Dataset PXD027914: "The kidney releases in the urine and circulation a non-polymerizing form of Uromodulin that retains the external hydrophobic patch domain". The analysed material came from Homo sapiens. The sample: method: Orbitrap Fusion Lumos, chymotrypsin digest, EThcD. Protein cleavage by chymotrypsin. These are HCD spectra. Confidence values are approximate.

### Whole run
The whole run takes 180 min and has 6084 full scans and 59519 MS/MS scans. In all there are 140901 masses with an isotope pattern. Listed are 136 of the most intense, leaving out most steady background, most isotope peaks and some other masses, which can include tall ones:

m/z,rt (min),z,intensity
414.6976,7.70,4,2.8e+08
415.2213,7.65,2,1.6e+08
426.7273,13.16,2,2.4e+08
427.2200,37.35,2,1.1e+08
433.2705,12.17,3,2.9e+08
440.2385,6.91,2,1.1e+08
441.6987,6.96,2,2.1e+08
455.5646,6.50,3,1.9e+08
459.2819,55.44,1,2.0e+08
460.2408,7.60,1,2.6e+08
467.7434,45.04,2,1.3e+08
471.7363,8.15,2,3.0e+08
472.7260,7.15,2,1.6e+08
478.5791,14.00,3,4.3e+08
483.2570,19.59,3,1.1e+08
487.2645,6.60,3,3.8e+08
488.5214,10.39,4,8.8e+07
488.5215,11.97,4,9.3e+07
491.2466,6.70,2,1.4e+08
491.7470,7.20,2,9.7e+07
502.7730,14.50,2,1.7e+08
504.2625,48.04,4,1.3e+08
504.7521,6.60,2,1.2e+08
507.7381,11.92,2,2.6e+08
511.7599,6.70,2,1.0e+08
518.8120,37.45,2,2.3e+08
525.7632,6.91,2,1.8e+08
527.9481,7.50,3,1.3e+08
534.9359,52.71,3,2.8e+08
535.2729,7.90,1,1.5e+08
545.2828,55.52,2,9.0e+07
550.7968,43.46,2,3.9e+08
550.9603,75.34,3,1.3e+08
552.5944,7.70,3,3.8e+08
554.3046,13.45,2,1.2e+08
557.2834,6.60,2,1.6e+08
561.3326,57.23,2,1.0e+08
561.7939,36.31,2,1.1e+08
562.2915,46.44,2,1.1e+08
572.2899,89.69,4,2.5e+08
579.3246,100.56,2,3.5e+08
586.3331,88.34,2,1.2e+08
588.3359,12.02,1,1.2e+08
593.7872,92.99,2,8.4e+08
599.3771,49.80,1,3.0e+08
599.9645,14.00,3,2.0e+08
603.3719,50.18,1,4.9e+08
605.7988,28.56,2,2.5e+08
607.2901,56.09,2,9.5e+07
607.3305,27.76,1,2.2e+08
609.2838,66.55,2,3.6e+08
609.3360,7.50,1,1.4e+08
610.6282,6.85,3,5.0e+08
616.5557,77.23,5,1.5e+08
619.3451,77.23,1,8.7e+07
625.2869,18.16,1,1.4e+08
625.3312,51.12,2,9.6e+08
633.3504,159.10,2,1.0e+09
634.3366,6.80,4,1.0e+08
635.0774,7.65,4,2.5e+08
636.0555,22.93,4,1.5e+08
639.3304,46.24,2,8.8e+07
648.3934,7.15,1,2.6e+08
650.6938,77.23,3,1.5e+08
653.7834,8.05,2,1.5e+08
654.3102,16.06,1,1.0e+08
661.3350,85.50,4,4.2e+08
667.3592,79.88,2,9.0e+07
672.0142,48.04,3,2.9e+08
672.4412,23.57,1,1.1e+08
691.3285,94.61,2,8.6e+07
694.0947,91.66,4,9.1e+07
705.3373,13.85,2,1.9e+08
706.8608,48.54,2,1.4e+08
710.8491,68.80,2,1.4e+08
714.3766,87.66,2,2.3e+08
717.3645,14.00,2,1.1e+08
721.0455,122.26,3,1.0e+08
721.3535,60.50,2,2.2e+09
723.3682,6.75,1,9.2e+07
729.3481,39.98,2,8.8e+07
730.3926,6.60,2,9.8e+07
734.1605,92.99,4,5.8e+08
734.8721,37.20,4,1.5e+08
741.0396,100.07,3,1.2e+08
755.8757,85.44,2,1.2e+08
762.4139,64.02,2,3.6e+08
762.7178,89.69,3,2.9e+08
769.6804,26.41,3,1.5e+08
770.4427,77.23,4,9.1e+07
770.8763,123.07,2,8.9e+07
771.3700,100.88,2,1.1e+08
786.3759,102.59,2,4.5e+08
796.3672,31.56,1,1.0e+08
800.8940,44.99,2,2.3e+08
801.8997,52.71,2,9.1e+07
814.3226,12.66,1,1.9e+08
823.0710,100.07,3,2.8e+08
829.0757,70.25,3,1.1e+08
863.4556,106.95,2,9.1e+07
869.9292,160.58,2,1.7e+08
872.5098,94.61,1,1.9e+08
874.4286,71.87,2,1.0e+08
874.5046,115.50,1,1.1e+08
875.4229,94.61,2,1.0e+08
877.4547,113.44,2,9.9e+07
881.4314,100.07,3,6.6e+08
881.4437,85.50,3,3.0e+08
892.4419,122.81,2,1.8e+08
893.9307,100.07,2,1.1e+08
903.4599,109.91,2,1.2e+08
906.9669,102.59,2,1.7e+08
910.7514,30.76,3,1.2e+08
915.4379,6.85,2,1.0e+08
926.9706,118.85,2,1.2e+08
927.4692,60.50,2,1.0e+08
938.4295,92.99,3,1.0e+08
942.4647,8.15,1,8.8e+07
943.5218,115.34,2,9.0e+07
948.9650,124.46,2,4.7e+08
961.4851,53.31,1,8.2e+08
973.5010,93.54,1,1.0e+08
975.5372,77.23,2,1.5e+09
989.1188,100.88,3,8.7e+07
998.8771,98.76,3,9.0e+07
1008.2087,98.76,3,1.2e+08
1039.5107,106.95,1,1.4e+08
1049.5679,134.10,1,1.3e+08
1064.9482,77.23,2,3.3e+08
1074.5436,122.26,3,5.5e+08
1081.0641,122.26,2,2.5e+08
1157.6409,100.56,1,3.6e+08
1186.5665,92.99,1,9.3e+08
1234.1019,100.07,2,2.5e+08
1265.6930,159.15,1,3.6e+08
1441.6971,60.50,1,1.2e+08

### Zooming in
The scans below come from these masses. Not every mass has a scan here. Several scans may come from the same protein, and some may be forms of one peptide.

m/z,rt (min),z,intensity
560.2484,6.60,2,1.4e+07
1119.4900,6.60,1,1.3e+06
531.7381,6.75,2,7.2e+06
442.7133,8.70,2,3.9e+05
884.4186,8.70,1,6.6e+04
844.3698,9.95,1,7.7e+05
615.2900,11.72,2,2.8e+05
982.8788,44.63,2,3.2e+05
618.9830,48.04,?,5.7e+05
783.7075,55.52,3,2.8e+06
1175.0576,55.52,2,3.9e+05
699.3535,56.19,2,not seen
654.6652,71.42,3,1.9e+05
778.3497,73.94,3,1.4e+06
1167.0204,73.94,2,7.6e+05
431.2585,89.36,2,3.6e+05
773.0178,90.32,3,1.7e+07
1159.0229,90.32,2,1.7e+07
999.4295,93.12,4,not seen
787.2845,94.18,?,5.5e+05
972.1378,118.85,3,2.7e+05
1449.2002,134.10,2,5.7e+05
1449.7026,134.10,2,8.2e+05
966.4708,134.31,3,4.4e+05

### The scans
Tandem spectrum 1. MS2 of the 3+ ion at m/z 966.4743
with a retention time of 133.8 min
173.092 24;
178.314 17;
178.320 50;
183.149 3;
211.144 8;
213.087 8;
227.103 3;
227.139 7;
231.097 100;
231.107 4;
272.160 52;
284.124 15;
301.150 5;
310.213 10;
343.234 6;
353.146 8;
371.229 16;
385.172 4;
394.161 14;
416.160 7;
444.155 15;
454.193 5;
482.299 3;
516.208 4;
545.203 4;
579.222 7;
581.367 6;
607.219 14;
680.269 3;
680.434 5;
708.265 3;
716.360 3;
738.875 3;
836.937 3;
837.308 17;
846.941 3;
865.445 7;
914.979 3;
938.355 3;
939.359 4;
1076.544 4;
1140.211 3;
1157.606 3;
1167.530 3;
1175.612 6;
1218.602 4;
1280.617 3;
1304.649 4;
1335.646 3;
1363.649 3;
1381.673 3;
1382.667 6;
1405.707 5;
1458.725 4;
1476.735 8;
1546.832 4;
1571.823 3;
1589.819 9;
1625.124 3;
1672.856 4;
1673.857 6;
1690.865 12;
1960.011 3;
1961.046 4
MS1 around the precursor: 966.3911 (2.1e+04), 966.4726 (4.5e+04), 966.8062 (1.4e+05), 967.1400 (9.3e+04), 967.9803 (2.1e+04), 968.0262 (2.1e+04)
Proposed peptide: TAVVPLVYGGETKMVETALTPDAC[+57.0215]YPD
Conf.: probable
Protein: Immunoglobulin J chain (JCHAIN, P01591)
Identified fragments: 173.092 = b2; 183.149 = PL-CO internal; 211.144 = PL internal; 213.087 = y2-H2O; 231.097 = y2; 272.160 = b3; 284.124 = PDA internal; 310.213 = VPL internal; 343.234 = a4; 371.229 = b4; 385.172 = TPDA internal; 394.161 = y3; 444.155 = PDAC[+57.0215] internal; 581.367 = b6; 607.219 = y5-H2O; 680.434 = b7; 837.308 = y7; 914.979 = b18-H2O(2+); 938.355 = y8

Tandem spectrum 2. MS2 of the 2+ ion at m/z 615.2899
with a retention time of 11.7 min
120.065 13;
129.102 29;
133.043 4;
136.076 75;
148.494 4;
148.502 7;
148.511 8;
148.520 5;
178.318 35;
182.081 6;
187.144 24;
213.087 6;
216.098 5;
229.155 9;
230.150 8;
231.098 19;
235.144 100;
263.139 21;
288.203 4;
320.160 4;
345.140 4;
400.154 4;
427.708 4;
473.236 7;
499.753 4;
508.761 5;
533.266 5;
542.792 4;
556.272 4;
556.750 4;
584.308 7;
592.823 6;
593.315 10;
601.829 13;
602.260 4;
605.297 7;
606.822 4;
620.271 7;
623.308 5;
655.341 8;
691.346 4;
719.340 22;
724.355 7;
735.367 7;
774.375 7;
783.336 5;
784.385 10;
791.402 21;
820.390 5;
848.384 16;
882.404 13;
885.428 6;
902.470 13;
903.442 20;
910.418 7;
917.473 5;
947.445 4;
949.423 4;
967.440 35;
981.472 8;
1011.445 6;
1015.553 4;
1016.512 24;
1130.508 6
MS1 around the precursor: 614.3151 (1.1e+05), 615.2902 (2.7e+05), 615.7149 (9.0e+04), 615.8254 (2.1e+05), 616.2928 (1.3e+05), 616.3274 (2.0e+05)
Proposed peptide: VYGGETKM[+15.9949]VET
Conf.: secure
Protein: Immunoglobulin J chain (JCHAIN, P01591)
Identified fragments: 120.065 = y1; 136.076 = imm(Y); 230.150 = TK internal; 231.098 = y2-H2O; 235.144 = a2; 263.139 = b2; 320.160 = b3; 345.140 = GGET internal; 556.750 = y10-H2O(2+); 605.297 = y5-H2O; 623.308 = y5; 724.355 = y6; 735.367 = b7; 882.404 = b8; 903.442 = y9-CH4SO; 910.418 = y8; 917.473 = b9-CH4SO; 949.423 = y9-H2O; 967.440 = y9; 981.472 = b9; 1130.508 = y10

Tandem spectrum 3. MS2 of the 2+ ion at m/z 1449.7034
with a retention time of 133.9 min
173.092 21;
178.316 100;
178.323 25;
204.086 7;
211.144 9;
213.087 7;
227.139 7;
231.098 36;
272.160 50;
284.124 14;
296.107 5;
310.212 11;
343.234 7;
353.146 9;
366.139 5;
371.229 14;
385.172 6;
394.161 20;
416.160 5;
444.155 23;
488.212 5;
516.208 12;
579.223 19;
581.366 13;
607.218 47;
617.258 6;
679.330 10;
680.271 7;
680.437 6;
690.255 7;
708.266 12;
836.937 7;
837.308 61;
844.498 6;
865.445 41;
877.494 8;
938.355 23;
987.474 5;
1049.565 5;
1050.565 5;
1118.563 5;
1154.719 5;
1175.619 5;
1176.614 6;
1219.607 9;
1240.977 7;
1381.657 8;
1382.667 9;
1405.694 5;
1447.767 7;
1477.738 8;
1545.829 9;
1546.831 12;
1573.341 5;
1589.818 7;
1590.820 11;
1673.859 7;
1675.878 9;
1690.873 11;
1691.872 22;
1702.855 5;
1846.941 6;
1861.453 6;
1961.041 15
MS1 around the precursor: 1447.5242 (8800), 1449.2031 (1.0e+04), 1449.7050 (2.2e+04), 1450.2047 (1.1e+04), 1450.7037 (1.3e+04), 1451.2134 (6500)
Proposed peptide: TAVVPLVYGGETKMVETALTPDAC[+57.0215]YPD as its M+1 isotope
Conf.: probable
Protein: Immunoglobulin J chain (JCHAIN, P01591)
Identified fragments: 173.092 = b2; 213.087 = y2-H2O; 231.098 = y2; 272.160 = b3; 284.124 = PDA internal; 310.212 = VPL internal; 343.234 = a4; 371.229 = b4; 385.172 = TPDA internal; 394.161 = y3; 444.155 = PDAC[+57.0215] internal; 581.366 = b6; 607.218 = y5-H2O; 680.437 = b7; 837.308 = y7; 938.355 = y8; 1545.829 = b15; 1546.831 = b15 isotope

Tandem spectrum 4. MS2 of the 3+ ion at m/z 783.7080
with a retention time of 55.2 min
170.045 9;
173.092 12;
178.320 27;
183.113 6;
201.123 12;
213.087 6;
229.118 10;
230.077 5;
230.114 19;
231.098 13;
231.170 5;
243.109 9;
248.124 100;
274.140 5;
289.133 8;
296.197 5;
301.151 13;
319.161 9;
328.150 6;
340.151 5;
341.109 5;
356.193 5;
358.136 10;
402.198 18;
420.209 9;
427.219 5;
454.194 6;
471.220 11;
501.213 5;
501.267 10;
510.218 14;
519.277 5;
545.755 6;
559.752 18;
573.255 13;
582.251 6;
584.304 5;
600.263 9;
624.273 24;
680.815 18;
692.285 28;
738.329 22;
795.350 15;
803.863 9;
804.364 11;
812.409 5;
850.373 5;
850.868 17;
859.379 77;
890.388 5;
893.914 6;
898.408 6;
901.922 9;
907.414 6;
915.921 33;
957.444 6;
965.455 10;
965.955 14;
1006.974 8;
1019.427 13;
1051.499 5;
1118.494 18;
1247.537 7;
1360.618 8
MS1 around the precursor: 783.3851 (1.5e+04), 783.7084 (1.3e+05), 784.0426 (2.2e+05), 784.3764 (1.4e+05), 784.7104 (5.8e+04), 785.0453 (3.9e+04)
Proposed peptide: C[+57.0215]KKC[+57.0215]DPTEVELDNQIVTATQ
Conf.: secure
Protein: Immunoglobulin J chain (JCHAIN, P01591)
Identified fragments: 173.092 = TA internal; 183.113 = VT-H2O internal; 201.123 = VT internal; 213.087 = DP internal; 229.118 = EV internal; 230.077 = DN internal; 230.114 = y2-H2O; 231.098 = y2-NH3; 243.109 = NQ internal; 248.124 = y2; 274.140 = TAT internal; 289.133 = b2; 301.151 = y3-H2O; 319.161 = y3; 328.150 = PTE internal; 356.193 = NQI internal; 358.136 = DNQ internal; 402.198 = y4-H2O; 420.209 = y4; 427.219 = PTEV internal; 471.220 = LDNQ internal; 501.213 = b8-H2O(2+); 501.267 = y5-H2O; 510.218 = b8(2+); 519.277 = y5; 559.752 = b9(2+); 624.273 = b10(2+); 680.815 = b11(2+); 692.285 = b5; 738.329 = b12(2+); 795.350 = b13(2+); 850.373 = b14-H2O(2+); 850.868 = b14-NH3(2+); 859.379 = b14(2+); 890.388 = b7; 907.414 = b15-NH3(2+); 915.921 = b15(2+); 965.455 = b16(2+); 965.955 = b16(2+) isotope; 1006.974 = b17-H2O(2+); 1019.427 = b8; 1051.499 = b18(2+); 1118.494 = b9; 1247.537 = b10; 1360.618 = b11

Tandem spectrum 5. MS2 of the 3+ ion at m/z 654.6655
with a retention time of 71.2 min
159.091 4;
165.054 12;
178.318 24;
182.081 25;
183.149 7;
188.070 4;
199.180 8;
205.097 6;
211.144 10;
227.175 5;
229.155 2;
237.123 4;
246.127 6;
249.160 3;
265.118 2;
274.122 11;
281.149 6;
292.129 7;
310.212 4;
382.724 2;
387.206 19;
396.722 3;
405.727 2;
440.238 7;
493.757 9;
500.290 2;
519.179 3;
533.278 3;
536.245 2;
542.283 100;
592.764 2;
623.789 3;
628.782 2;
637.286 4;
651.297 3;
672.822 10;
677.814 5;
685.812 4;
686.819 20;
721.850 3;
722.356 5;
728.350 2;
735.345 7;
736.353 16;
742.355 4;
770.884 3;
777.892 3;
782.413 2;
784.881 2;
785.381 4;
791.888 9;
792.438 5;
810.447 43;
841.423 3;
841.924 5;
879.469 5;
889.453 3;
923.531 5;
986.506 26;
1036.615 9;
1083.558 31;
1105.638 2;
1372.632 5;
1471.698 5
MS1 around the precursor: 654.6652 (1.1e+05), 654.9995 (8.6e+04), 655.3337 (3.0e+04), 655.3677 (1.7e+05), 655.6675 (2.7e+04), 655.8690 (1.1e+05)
Proposed peptide: TYDRNKC[+57.0215]YTAVVPLVY
Conf.: secure
Protein: Immunoglobulin J chain (JCHAIN, P01591)
Identified fragments: 182.081 = y1; 237.123 = a2; 265.118 = b2; 281.149 = y2; 536.245 = b4; 592.764 = b9-H2O(2+); 637.286 = b10(2+); 677.814 = b11-H2O(2+); 686.819 = b11(2+); 736.353 = b12(2+); 784.881 = b13(2+); 785.381 = b13(2+) isotope; 841.423 = b14(2+); 841.924 = b14(2+) isotope; 1372.632 = b11; 1471.698 = b12

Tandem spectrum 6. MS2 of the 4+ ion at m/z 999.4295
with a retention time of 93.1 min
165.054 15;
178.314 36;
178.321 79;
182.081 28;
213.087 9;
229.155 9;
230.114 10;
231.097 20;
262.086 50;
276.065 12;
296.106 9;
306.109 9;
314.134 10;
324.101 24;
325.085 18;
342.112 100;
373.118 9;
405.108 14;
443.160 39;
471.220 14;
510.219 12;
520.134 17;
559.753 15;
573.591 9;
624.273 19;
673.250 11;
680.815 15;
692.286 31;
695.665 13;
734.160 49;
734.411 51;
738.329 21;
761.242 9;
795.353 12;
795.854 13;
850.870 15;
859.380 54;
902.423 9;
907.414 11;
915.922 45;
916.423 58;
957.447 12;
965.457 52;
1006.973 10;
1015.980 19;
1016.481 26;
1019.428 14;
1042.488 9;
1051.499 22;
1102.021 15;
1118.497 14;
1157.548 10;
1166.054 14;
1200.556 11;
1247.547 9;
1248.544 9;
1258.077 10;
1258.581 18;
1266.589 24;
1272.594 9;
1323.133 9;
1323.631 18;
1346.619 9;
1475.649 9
Compared with scan 4, the neutral mass is about 1645.59 Da heavier. The peaks in common include that scan's b10(2+), b11(2+), b12(2+), b13(2+), b14(2+), b15(2+), b16(2+) and b18(2+).
Proposed peptide: C[+57.0215]KKC[+57.0215]DPTEVELDNQIVTATQSNIC[+57.0215]DEDSATETC[+57.0215]Y
Conf.: secure
Protein: Immunoglobulin J chain (JCHAIN, P01591)
Identified fragments: 182.081 = y1; 213.087 = DP internal; 230.114 = TQ internal; 231.097 = TE internal; 262.086 = TC[+57.0215] internal; 276.065 = C[+57.0215]D internal; 314.134 = DPT internal; 324.101 = y2-H2O; 342.112 = y2; 373.118 = C[+57.0215]DP internal; 405.108 = C[+57.0215]DE internal; 443.160 = y3; 471.220 = LDNQ internal; 510.219 = b8(2+); 520.134 = C[+57.0215]DED internal; 559.753 = b9(2+); 624.273 = b10(2+); 673.250 = y5; 680.815 = b11(2+); 692.286 = b5; 738.329 = b12(2+); 795.353 = b13(2+); 795.854 = b13(2+) isotope; 850.870 = b14-NH3(2+); 859.380 = b14(2+); 907.414 = b15-NH3(2+); 915.922 = b15(2+); 916.423 = b15(2+) isotope; 965.457 = b16(2+); 1006.973 = b17-H2O(2+); 1015.980 = b17(2+); 1016.481 = b17(2+) isotope; 1019.428 = b8; 1042.488 = b18-H2O(2+); 1051.499 = b18(2+); 1102.021 = b19(2+); 1118.497 = b9; 1157.548 = b20-NH3(2+); 1166.054 = b20(2+); 1200.556 = b21-H2O(2+); 1247.547 = b10; 1248.544 = b10 isotope; 1258.077 = b22-NH3(2+); 1258.581 = b22-NH3(2+) isotope; 1266.589 = b22(2+); 1323.133 = b23(2+); 1323.631 = b23(2+) isotope; 1475.649 = b12

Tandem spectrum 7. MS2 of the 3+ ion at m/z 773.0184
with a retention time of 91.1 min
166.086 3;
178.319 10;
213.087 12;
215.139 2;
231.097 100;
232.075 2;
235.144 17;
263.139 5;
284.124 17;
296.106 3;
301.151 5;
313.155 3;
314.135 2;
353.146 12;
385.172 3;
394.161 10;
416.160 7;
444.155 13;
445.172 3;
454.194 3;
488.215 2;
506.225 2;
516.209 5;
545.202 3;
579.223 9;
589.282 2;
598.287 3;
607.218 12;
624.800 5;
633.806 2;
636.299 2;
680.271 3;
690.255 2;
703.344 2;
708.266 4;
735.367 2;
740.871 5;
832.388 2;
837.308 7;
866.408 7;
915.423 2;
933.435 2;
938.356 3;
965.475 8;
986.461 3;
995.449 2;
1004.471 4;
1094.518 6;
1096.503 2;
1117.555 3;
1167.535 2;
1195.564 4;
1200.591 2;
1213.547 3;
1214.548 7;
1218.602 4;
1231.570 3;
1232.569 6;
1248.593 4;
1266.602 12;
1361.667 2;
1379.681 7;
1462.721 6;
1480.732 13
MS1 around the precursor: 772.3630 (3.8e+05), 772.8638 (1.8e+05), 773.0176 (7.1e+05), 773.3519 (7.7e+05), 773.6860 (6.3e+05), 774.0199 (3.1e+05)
Relative to scan 1, the neutral mass is about 580.37 Da lighter. Recurring here: scan 1's y2, y3, y7 and y8.
Proposed peptide: VYGGETKMVETALTPDAC[+57.0215]YPD
Conf.: secure
Protein: Immunoglobulin J chain (JCHAIN, P01591)
Identified fragments: 213.087 = y2-H2O; 215.139 = LT internal; 231.097 = y2; 232.075 = AC[+57.0215] internal; 235.144 = a2; 263.139 = b2; 284.124 = PDA internal; 314.135 = TPD internal; 385.172 = TPDA internal; 394.161 = y3; 444.155 = PDAC[+57.0215] internal; 488.215 = b5-H2O; 506.225 = b5; 589.282 = b11-H2O(2+); 598.287 = b11(2+); 607.218 = y5-H2O; 624.800 = b12-H2O(2+); 633.806 = b12(2+); 735.367 = b7; 740.871 = b14(2+); 837.308 = y7; 866.408 = b8; 938.356 = y8; 965.475 = b9; 1094.518 = b10; 1195.564 = b11; 1248.593 = b12-H2O; 1266.602 = b12; 1361.667 = b13-H2O; 1379.681 = b13; 1462.721 = b14-H2O; 1480.732 = b14

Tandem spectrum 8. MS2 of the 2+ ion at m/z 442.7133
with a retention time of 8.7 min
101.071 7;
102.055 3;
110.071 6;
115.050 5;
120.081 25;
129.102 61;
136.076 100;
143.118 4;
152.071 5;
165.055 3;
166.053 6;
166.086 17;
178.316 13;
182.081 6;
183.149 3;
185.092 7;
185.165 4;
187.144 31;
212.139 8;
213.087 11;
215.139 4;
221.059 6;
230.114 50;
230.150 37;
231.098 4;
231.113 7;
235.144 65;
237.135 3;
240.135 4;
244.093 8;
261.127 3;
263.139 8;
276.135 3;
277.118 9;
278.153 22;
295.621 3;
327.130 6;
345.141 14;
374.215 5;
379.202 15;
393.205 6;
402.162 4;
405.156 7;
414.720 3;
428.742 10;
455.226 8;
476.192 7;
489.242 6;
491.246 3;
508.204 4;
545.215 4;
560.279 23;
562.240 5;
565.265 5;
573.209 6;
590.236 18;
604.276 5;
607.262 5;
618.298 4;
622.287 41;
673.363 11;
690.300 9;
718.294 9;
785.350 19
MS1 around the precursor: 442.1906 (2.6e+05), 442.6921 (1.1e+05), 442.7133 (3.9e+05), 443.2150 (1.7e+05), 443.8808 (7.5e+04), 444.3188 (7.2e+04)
Against scan 2, the neutral mass is about 345.15 Da lighter. Recurring here: scan 2's b2. Shifted by that mass: that scan's y5 to 278.153 (y2 here), y6 to 379.202 (y3 here), y8 to 565.265 (y5 here), y9 to 622.287 (y6 here), y10 to 785.350 (y7 here).
Proposed peptide: VYGGETKM
Conf.: secure
Protein: Immunoglobulin J chain (JCHAIN, P01591)
Identified fragments: 102.055 = imm(E); 136.076 = imm(Y); 235.144 = a2; 244.093 = GGE internal; 261.127 = y2-NH3; 263.139 = b2; 278.153 = y2; 345.141 = GGET internal; 379.202 = y3; 565.265 = y5; 604.276 = y6-H2O; 622.287 = y6; 785.350 = y7

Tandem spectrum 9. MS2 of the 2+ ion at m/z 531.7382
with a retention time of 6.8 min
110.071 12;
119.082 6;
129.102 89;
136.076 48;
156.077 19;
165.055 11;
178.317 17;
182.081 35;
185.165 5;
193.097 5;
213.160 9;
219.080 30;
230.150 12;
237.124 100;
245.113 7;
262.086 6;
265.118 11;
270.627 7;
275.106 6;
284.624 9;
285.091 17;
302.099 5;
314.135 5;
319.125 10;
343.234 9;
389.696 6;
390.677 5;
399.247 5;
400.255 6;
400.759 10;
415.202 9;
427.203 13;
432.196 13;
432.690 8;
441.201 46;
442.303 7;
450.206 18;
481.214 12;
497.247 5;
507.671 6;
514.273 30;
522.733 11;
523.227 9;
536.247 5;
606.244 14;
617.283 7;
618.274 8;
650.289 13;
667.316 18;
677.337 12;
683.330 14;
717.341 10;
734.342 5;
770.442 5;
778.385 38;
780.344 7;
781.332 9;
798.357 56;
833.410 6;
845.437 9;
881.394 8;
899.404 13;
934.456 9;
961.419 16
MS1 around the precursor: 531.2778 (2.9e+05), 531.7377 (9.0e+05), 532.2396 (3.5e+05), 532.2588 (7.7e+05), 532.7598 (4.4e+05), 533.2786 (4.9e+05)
Against scan 5, the neutral mass is about 899.51 Da lighter. Shared peaks include scan 5's b2, b4 and y1.
Proposed peptide: TYDRNKCY
Conf.: secure
Protein: Immunoglobulin J chain (JCHAIN, P01591)
Identified fragments: 136.076 = imm(Y); 182.081 = y1; 237.124 = a2; 265.118 = b2; 285.091 = y2; 389.696 = b6(2+); 390.677 = y6-H2O(2+); 399.247 = RNK internal; 432.196 = b7-H2O(2+); 432.690 = b7-NH3(2+); 441.201 = b7(2+); 481.214 = y7(2+); 514.273 = DRNK internal; 522.733 = precursor-H2O(2+); 523.227 = precursor-NH3(2+); 536.247 = b4; 650.289 = b5; 683.330 = y5; 778.385 = b6; 780.344 = y6-H2O; 781.332 = y6-NH3; 798.357 = y6; 881.394 = b7; 961.419 = y7

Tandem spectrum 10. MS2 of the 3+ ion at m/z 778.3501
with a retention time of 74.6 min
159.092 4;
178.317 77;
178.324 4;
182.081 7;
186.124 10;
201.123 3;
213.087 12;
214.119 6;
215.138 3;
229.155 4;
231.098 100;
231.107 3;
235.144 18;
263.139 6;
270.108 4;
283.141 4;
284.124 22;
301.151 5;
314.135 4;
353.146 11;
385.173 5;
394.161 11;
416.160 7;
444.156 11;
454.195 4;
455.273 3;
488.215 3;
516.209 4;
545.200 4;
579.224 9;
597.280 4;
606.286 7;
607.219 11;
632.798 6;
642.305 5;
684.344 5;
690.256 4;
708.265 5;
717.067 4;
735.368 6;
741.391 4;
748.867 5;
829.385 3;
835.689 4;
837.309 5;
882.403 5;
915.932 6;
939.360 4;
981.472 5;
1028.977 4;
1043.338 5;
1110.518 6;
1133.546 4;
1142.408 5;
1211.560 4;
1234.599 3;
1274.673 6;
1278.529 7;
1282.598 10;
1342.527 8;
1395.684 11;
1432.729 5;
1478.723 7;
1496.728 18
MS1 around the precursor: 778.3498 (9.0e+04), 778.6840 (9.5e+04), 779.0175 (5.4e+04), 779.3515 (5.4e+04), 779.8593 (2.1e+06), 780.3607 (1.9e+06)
Relative to scan 7, the neutral mass is about 16.00 Da heavier. The peaks in common include that scan's b2, b7, y2, y3 and y7. Shifted by that mass, divided by the ion's charge: scan 7's b8 to 882.403, b9 to 981.472, b10 to 1110.518, b11 to 1211.560, b11(2+) to 606.286.
Proposed peptide: VYGGETKM[+15.9949]VETALTPDAC[+57.0215]YPD
Conf.: secure
Protein: Immunoglobulin J chain (JCHAIN, P01591)
Identified fragments: 213.087 = y2-H2O; 215.138 = LT internal; 231.098 = y2; 235.144 = a2; 263.139 = b2; 284.124 = PDA internal; 314.135 = TPD internal; 385.173 = TPDA internal; 394.161 = y3; 444.156 = PDAC[+57.0215] internal; 488.215 = b5-H2O; 597.280 = b11-H2O(2+); 606.286 = b11(2+); 607.219 = y5-H2O; 632.798 = b12-H2O(2+); 735.368 = b7; 748.867 = b14(2+); 837.309 = y7; 882.403 = b8; 981.472 = b9; 1110.518 = b10; 1211.560 = b11; 1282.598 = b12; 1395.684 = b13; 1432.729 = b14-CH4SO; 1478.723 = b14-H2O; 1496.728 = b14

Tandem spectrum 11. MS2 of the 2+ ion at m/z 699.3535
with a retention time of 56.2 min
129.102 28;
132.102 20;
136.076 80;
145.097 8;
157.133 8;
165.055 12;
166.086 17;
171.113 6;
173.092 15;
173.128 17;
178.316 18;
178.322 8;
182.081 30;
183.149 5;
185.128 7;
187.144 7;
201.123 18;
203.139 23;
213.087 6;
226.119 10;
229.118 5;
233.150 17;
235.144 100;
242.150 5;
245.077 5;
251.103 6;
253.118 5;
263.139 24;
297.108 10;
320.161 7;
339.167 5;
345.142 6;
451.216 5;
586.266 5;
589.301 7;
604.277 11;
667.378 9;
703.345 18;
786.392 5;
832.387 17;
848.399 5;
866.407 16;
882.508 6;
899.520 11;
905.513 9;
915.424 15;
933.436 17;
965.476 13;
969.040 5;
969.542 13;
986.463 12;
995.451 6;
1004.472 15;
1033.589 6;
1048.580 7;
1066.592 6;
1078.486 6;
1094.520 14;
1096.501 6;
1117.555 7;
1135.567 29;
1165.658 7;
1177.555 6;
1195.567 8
Relative to scan 7, the neutral mass is about 919.34 Da lighter. Shared peaks include that scan's b2, b8, b9, b10 and b11.
Proposed peptide: VYGGETKMVETAL
Conf.: secure
Protein: Immunoglobulin J chain (JCHAIN, P01591)
Identified fragments: 132.102 = y1; 136.076 = imm(Y); 145.097 = TA-CO internal; 173.092 = TA internal; 185.128 = y2-H2O; 201.123 = VE-CO internal; 203.139 = y2; 229.118 = VE internal; 235.144 = a2; 263.139 = b2; 320.161 = b3; 345.142 = GGET internal; 848.399 = b8-H2O; 866.407 = b8; 965.476 = b9; 1094.520 = b10; 1117.555 = y11-H2O; 1135.567 = y11; 1177.555 = b11-H2O; 1195.567 = b11

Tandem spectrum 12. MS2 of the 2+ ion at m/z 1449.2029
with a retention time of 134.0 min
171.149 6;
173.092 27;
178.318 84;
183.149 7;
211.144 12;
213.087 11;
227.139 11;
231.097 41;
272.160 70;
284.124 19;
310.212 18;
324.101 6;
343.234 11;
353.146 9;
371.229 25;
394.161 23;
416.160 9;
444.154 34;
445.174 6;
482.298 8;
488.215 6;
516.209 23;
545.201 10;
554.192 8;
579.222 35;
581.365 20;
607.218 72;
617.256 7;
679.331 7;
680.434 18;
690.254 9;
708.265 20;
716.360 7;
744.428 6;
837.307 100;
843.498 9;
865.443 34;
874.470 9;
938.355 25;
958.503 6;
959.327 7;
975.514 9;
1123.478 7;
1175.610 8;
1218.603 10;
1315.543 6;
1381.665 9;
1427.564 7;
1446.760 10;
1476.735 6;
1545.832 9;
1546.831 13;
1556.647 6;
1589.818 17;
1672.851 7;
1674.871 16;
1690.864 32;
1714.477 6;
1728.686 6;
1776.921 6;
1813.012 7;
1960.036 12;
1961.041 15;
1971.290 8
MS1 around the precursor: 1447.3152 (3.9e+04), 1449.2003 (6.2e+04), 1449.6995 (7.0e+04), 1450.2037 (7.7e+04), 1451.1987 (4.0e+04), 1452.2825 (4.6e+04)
Same neutral mass as scan 1, at another charge and at about the same time. The peaks in common include that scan's b3, b4, b6, b7, y2, y3, y7 and y8.
Proposed peptide: TAVVPLVYGGETKMVETALTPDAC[+57.0215]YPD
Conf.: secure
Protein: Immunoglobulin J chain (JCHAIN, P01591)
Identified fragments: 173.092 = b2; 183.149 = PL-CO internal; 211.144 = PL internal; 213.087 = y2-H2O; 231.097 = y2; 272.160 = b3; 284.124 = PDA internal; 310.212 = VPL internal; 324.101 = C[+57.0215]Y internal; 343.234 = a4; 371.229 = b4; 394.161 = y3; 444.154 = PDAC[+57.0215] internal; 554.192 = y4; 581.365 = b6; 607.218 = y5-H2O; 680.434 = b7; 837.307 = y7; 843.498 = b8; 938.355 = y8; 1446.760 = b14; 1545.832 = b15; 1546.831 = b15 isotope; 1674.871 = b16; 1960.036 = b19; 1961.041 = b19 isotope

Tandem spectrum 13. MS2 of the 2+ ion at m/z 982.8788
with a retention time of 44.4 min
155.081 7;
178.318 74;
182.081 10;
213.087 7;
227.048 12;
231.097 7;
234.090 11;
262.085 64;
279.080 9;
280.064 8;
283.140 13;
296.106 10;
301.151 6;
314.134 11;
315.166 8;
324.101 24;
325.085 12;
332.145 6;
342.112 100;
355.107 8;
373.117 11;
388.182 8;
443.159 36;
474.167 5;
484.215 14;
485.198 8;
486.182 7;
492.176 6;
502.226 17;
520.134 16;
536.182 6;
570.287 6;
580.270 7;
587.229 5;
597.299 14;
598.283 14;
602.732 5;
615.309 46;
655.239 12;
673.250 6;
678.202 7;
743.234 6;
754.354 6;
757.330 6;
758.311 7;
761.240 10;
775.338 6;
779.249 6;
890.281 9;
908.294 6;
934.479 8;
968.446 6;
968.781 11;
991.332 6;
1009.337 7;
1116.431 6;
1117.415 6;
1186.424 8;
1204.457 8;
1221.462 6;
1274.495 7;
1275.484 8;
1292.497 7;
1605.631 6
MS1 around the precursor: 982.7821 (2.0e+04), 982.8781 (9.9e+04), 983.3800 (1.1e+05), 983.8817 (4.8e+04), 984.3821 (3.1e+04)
Against scan 6, this peptide measures about 2029.95 Da lighter. The peaks in common include scan 6's y1, y2, y3 and y5.
Proposed peptide: ATQSNIC[+57.0215]DEDSATETC[+57.0215]Y
Conf.: secure
Protein: Immunoglobulin J chain (JCHAIN, P01591)
Identified fragments: 155.081 = b2-H2O; 182.081 = y1; 213.087 = TE-H2O internal; 231.097 = TE internal; 234.090 = TC[+57.0215]-CO internal; 262.085 = TC[+57.0215] internal; 283.140 = b3-H2O; 301.151 = b3; 314.134 = TET-H2O internal; 315.166 = SNI internal; 324.101 = y2-H2O; 332.145 = TET internal; 342.112 = y2; 388.182 = b4; 443.159 = y3; 484.215 = b5-H2O; 485.198 = b5-NH3; 492.176 = TETC[+57.0215] internal; 502.226 = b5; 520.134 = C[+57.0215]DED internal; 597.299 = b6-H2O; 598.283 = b6-NH3; 615.309 = b6; 655.239 = y5-H2O; 673.250 = y5; 757.330 = b7-H2O; 758.311 = b7-NH3; 775.338 = b7; 1116.431 = b10-H2O; 1117.415 = b10-NH3; 1221.462 = b11; 1274.495 = b12-H2O; 1275.484 = b12-NH3; 1292.497 = b12; 1605.631 = b15-H2O

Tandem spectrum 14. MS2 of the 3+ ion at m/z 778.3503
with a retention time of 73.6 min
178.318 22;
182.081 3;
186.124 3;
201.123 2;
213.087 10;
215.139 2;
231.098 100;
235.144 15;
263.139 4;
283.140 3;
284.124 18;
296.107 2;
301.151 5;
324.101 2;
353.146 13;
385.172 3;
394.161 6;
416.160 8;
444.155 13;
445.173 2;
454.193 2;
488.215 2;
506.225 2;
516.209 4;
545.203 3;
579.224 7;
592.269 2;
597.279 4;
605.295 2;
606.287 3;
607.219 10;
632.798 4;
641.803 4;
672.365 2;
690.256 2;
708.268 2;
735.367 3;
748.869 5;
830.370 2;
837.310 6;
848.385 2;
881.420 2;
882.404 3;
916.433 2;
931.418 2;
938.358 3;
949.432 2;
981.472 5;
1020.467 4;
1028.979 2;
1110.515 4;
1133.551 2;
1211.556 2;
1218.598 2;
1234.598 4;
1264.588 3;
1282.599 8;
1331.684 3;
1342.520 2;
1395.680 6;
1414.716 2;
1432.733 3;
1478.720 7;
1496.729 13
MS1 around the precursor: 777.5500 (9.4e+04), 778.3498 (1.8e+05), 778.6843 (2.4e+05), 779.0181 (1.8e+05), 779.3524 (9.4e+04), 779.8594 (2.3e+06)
Same precursor as scan 10. The peaks in common include that scan's b11(2+), b12, b13, b14, b14(2+), y2, y3 and y7.
Proposed peptide: VYGGETKM[+15.9949]VETALTPDAC[+57.0215]YPD
Conf.: secure
Protein: Immunoglobulin J chain (JCHAIN, P01591)
Identified fragments: 213.087 = y2-H2O; 215.139 = LT internal; 231.098 = y2; 235.144 = a2; 263.139 = b2; 284.124 = PDA internal; 296.107 = C[+57.0215]Y-CO internal; 324.101 = C[+57.0215]Y internal; 385.172 = TPDA internal; 394.161 = y3; 444.155 = PDAC[+57.0215] internal; 488.215 = b5-H2O; 506.225 = b5; 597.279 = b11-H2O(2+); 606.287 = b11(2+); 607.219 = y5-H2O; 632.798 = b12-H2O(2+); 641.803 = b12(2+); 735.367 = b7; 748.869 = b14(2+); 837.310 = y7; 881.420 = b17-H2O(2+); 882.404 = b8; 938.358 = y8; 981.472 = b9; 1110.515 = b10; 1211.556 = b11; 1218.598 = b12-CH4SO; 1264.588 = b12-H2O; 1282.599 = b12; 1331.684 = b13-CH4SO; 1395.680 = b13; 1432.733 = b14-CH4SO; 1478.720 = b14-H2O; 1496.729 = b14

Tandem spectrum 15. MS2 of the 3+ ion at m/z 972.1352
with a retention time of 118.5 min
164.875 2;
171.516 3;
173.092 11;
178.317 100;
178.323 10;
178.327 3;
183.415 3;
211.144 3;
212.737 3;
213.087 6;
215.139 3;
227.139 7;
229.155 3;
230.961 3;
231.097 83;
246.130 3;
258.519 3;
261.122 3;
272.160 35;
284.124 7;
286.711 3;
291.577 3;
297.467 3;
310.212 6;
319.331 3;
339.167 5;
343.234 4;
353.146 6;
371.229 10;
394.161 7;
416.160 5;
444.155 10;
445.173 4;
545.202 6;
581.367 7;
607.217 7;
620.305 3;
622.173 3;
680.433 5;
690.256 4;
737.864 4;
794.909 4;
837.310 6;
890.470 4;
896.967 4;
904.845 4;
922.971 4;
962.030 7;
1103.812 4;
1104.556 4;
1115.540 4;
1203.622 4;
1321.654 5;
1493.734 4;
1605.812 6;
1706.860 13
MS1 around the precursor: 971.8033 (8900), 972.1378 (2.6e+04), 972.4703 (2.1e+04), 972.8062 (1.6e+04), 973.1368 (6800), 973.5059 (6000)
Proposed peptide: TAVVPLVYGGETKM[+15.9949]VETALTPDAC[+57.0215]YPD as its M+1 isotope
Conf.: probable
Protein: Immunoglobulin J chain (JCHAIN, P01591)
Identified fragments: 173.092 = b2; 213.087 = y2-H2O; 231.097 = y2; 272.160 = b3; 284.124 = PDA internal; 310.212 = VPL internal; 343.234 = a4; 371.229 = b4; 394.161 = y3; 444.155 = PDAC[+57.0215] internal; 581.367 = b6; 607.217 = y5-H2O; 680.433 = b7; 837.310 = y7; 922.971 = b18-H2O(2+)

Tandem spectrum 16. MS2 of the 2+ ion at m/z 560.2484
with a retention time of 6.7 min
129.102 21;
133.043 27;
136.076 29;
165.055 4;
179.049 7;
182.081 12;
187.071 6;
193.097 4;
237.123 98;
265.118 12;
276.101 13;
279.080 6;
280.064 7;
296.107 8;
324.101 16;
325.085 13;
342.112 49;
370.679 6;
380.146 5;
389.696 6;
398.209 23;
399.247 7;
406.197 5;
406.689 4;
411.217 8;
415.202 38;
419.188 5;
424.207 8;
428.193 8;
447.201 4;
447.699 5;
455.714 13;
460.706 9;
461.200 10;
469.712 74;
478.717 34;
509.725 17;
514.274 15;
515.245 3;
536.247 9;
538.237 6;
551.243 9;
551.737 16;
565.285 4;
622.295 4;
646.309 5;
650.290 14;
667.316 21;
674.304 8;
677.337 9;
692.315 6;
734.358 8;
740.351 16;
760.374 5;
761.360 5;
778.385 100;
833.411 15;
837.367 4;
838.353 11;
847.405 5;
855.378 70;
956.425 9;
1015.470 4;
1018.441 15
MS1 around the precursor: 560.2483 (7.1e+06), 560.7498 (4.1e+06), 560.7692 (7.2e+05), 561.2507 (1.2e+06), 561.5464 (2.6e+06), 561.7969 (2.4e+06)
Against scan 9, the neutral mass is about 57.02 Da heavier. The peaks in common include scan 9's b2, b4, b5, b6, b6(2+) and y1. Moved by the same mass, divided by the ion's charge: scan 9's b7(2+) to 469.712, y2 to 342.112, y5 to 740.351, y6 to 855.378, y7 to 1018.441.
Proposed peptide: TYDRNKC[+57.0215]Y
Conf.: secure
Protein: Immunoglobulin J chain (JCHAIN, P01591)
Identified fragments: 133.043 = imm(C(cam)); 136.076 = imm(Y); 182.081 = y1; 237.123 = a2; 265.118 = b2; 324.101 = y2-H2O; 342.112 = y2; 370.679 = y5(2+); 380.146 = b3; 389.696 = b6(2+); 399.247 = RNK internal; 419.188 = y6-H2O(2+); 428.193 = y6(2+); 460.706 = b7-H2O(2+); 461.200 = b7-NH3(2+); 469.712 = b7(2+); 509.725 = y7(2+); 514.274 = DRNK internal; 536.247 = b4; 551.243 = precursor-H2O(2+); 551.737 = precursor-NH3(2+); 622.295 = a5; 650.290 = b5; 740.351 = y5; 760.374 = b6-H2O; 761.360 = b6-NH3; 778.385 = b6; 837.367 = y6-H2O; 838.353 = y6-NH3; 855.378 = y6; 1018.441 = y7

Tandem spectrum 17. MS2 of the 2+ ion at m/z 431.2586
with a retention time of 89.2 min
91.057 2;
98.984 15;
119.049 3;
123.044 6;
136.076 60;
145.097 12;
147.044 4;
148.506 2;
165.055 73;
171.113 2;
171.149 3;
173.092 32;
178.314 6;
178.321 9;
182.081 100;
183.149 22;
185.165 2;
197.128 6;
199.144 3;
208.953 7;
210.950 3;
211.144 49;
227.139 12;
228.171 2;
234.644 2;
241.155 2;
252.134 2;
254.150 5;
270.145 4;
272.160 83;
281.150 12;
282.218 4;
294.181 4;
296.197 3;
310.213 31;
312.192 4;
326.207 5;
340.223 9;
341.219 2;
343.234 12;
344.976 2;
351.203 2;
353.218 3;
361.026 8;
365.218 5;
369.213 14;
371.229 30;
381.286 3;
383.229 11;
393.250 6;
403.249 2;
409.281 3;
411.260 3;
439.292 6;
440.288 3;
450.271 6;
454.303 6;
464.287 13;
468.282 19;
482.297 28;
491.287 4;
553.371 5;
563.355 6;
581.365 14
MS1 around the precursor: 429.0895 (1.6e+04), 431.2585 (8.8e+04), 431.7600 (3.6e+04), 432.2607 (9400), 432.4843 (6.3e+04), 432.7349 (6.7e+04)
Compared with scan 5, this peptide measures about 1100.47 Da lighter. Shared peaks include that scan's y1 and y2. Moved by the same mass: that scan's b11 to 272.160 (b3 here), b12 to 371.229 (b4 here).
Proposed peptide: TAVVPLVY
Conf.: secure
Protein: Immunoglobulin J chain (JCHAIN, P01591)
Identified fragments: 136.076 = imm(Y); 145.097 = a2; 171.113 = AV internal; 171.149 = VV-CO internal; 173.092 = b2; 182.081 = y1; 183.149 = PL-CO internal; 197.128 = VP internal; 199.144 = VV internal; 211.144 = PL internal; 254.150 = b3-H2O; 272.160 = b3; 281.150 = y2; 296.197 = VVP internal; 310.213 = VPL internal; 343.234 = a4; 353.218 = b4-H2O; 371.229 = b4; 409.281 = VVPL internal; 440.288 = a5; 450.271 = b5-H2O; 468.282 = b5; 491.287 = y4; 553.371 = a6; 563.355 = b6-H2O; 581.365 = b6

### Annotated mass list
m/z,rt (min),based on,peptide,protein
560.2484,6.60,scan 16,TYDRNKC[+57.0215]Y,JCHAIN
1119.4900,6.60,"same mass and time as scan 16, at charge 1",TYDRNKC[+57.0215]Y,JCHAIN
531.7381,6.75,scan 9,TYDRNKCY,JCHAIN
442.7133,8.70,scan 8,VYGGETKM,JCHAIN
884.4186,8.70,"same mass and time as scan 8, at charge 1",VYGGETKM,JCHAIN
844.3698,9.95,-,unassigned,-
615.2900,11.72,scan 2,VYGGETKM[+15.9949]VET,JCHAIN
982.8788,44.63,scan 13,ATQSNIC[+57.0215]DEDSATETC[+57.0215]Y,JCHAIN
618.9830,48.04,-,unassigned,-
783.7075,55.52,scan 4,C[+57.0215]KKC[+57.0215]DPTEVELDNQIVTATQ,JCHAIN
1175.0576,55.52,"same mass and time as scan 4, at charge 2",C[+57.0215]KKC[+57.0215]DPTEVELDNQIVTATQ,JCHAIN
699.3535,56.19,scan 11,VYGGETKMVETAL,JCHAIN
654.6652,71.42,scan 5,TYDRNKC[+57.0215]YTAVVPLVY,JCHAIN
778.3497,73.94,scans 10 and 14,VYGGETKM[+15.9949]VETALTPDAC[+57.0215]YPD,JCHAIN
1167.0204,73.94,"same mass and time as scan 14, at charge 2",VYGGETKM[+15.9949]VETALTPDAC[+57.0215]YPD,JCHAIN
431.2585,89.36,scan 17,TAVVPLVY,JCHAIN
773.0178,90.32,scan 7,VYGGETKMVETALTPDAC[+57.0215]YPD,JCHAIN
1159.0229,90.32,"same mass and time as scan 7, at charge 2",VYGGETKMVETALTPDAC[+57.0215]YPD,JCHAIN
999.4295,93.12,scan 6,C[+57.0215]KKC[+57.0215]DPTEVELDNQIVTATQSNIC[+57.0215]DEDSATETC[+57.0215]Y,JCHAIN
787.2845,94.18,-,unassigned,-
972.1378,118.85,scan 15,TAVVPLVYGGETKM[+15.9949]VETALTPDAC[+57.0215]YPD as its M+1 isotope,JCHAIN
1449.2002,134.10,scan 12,TAVVPLVYGGETKMVETALTPDAC[+57.0215]YPD,JCHAIN
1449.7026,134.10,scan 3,TAVVPLVYGGETKMVETALTPDAC[+57.0215]YPD as its M+1 isotope,JCHAIN
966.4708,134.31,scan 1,TAVVPLVYGGETKMVETALTPDAC[+57.0215]YPD,JCHAIN

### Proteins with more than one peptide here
- Scans 1, 2, 3, 4, 5, 6, 7, 8, 9, 10, 11, 12, 13, 14, 15, 16 and 17: 11 peptides of Immunoglobulin J chain (JCHAIN, P01591). These scans cover residues 91-159 of its 159 residues.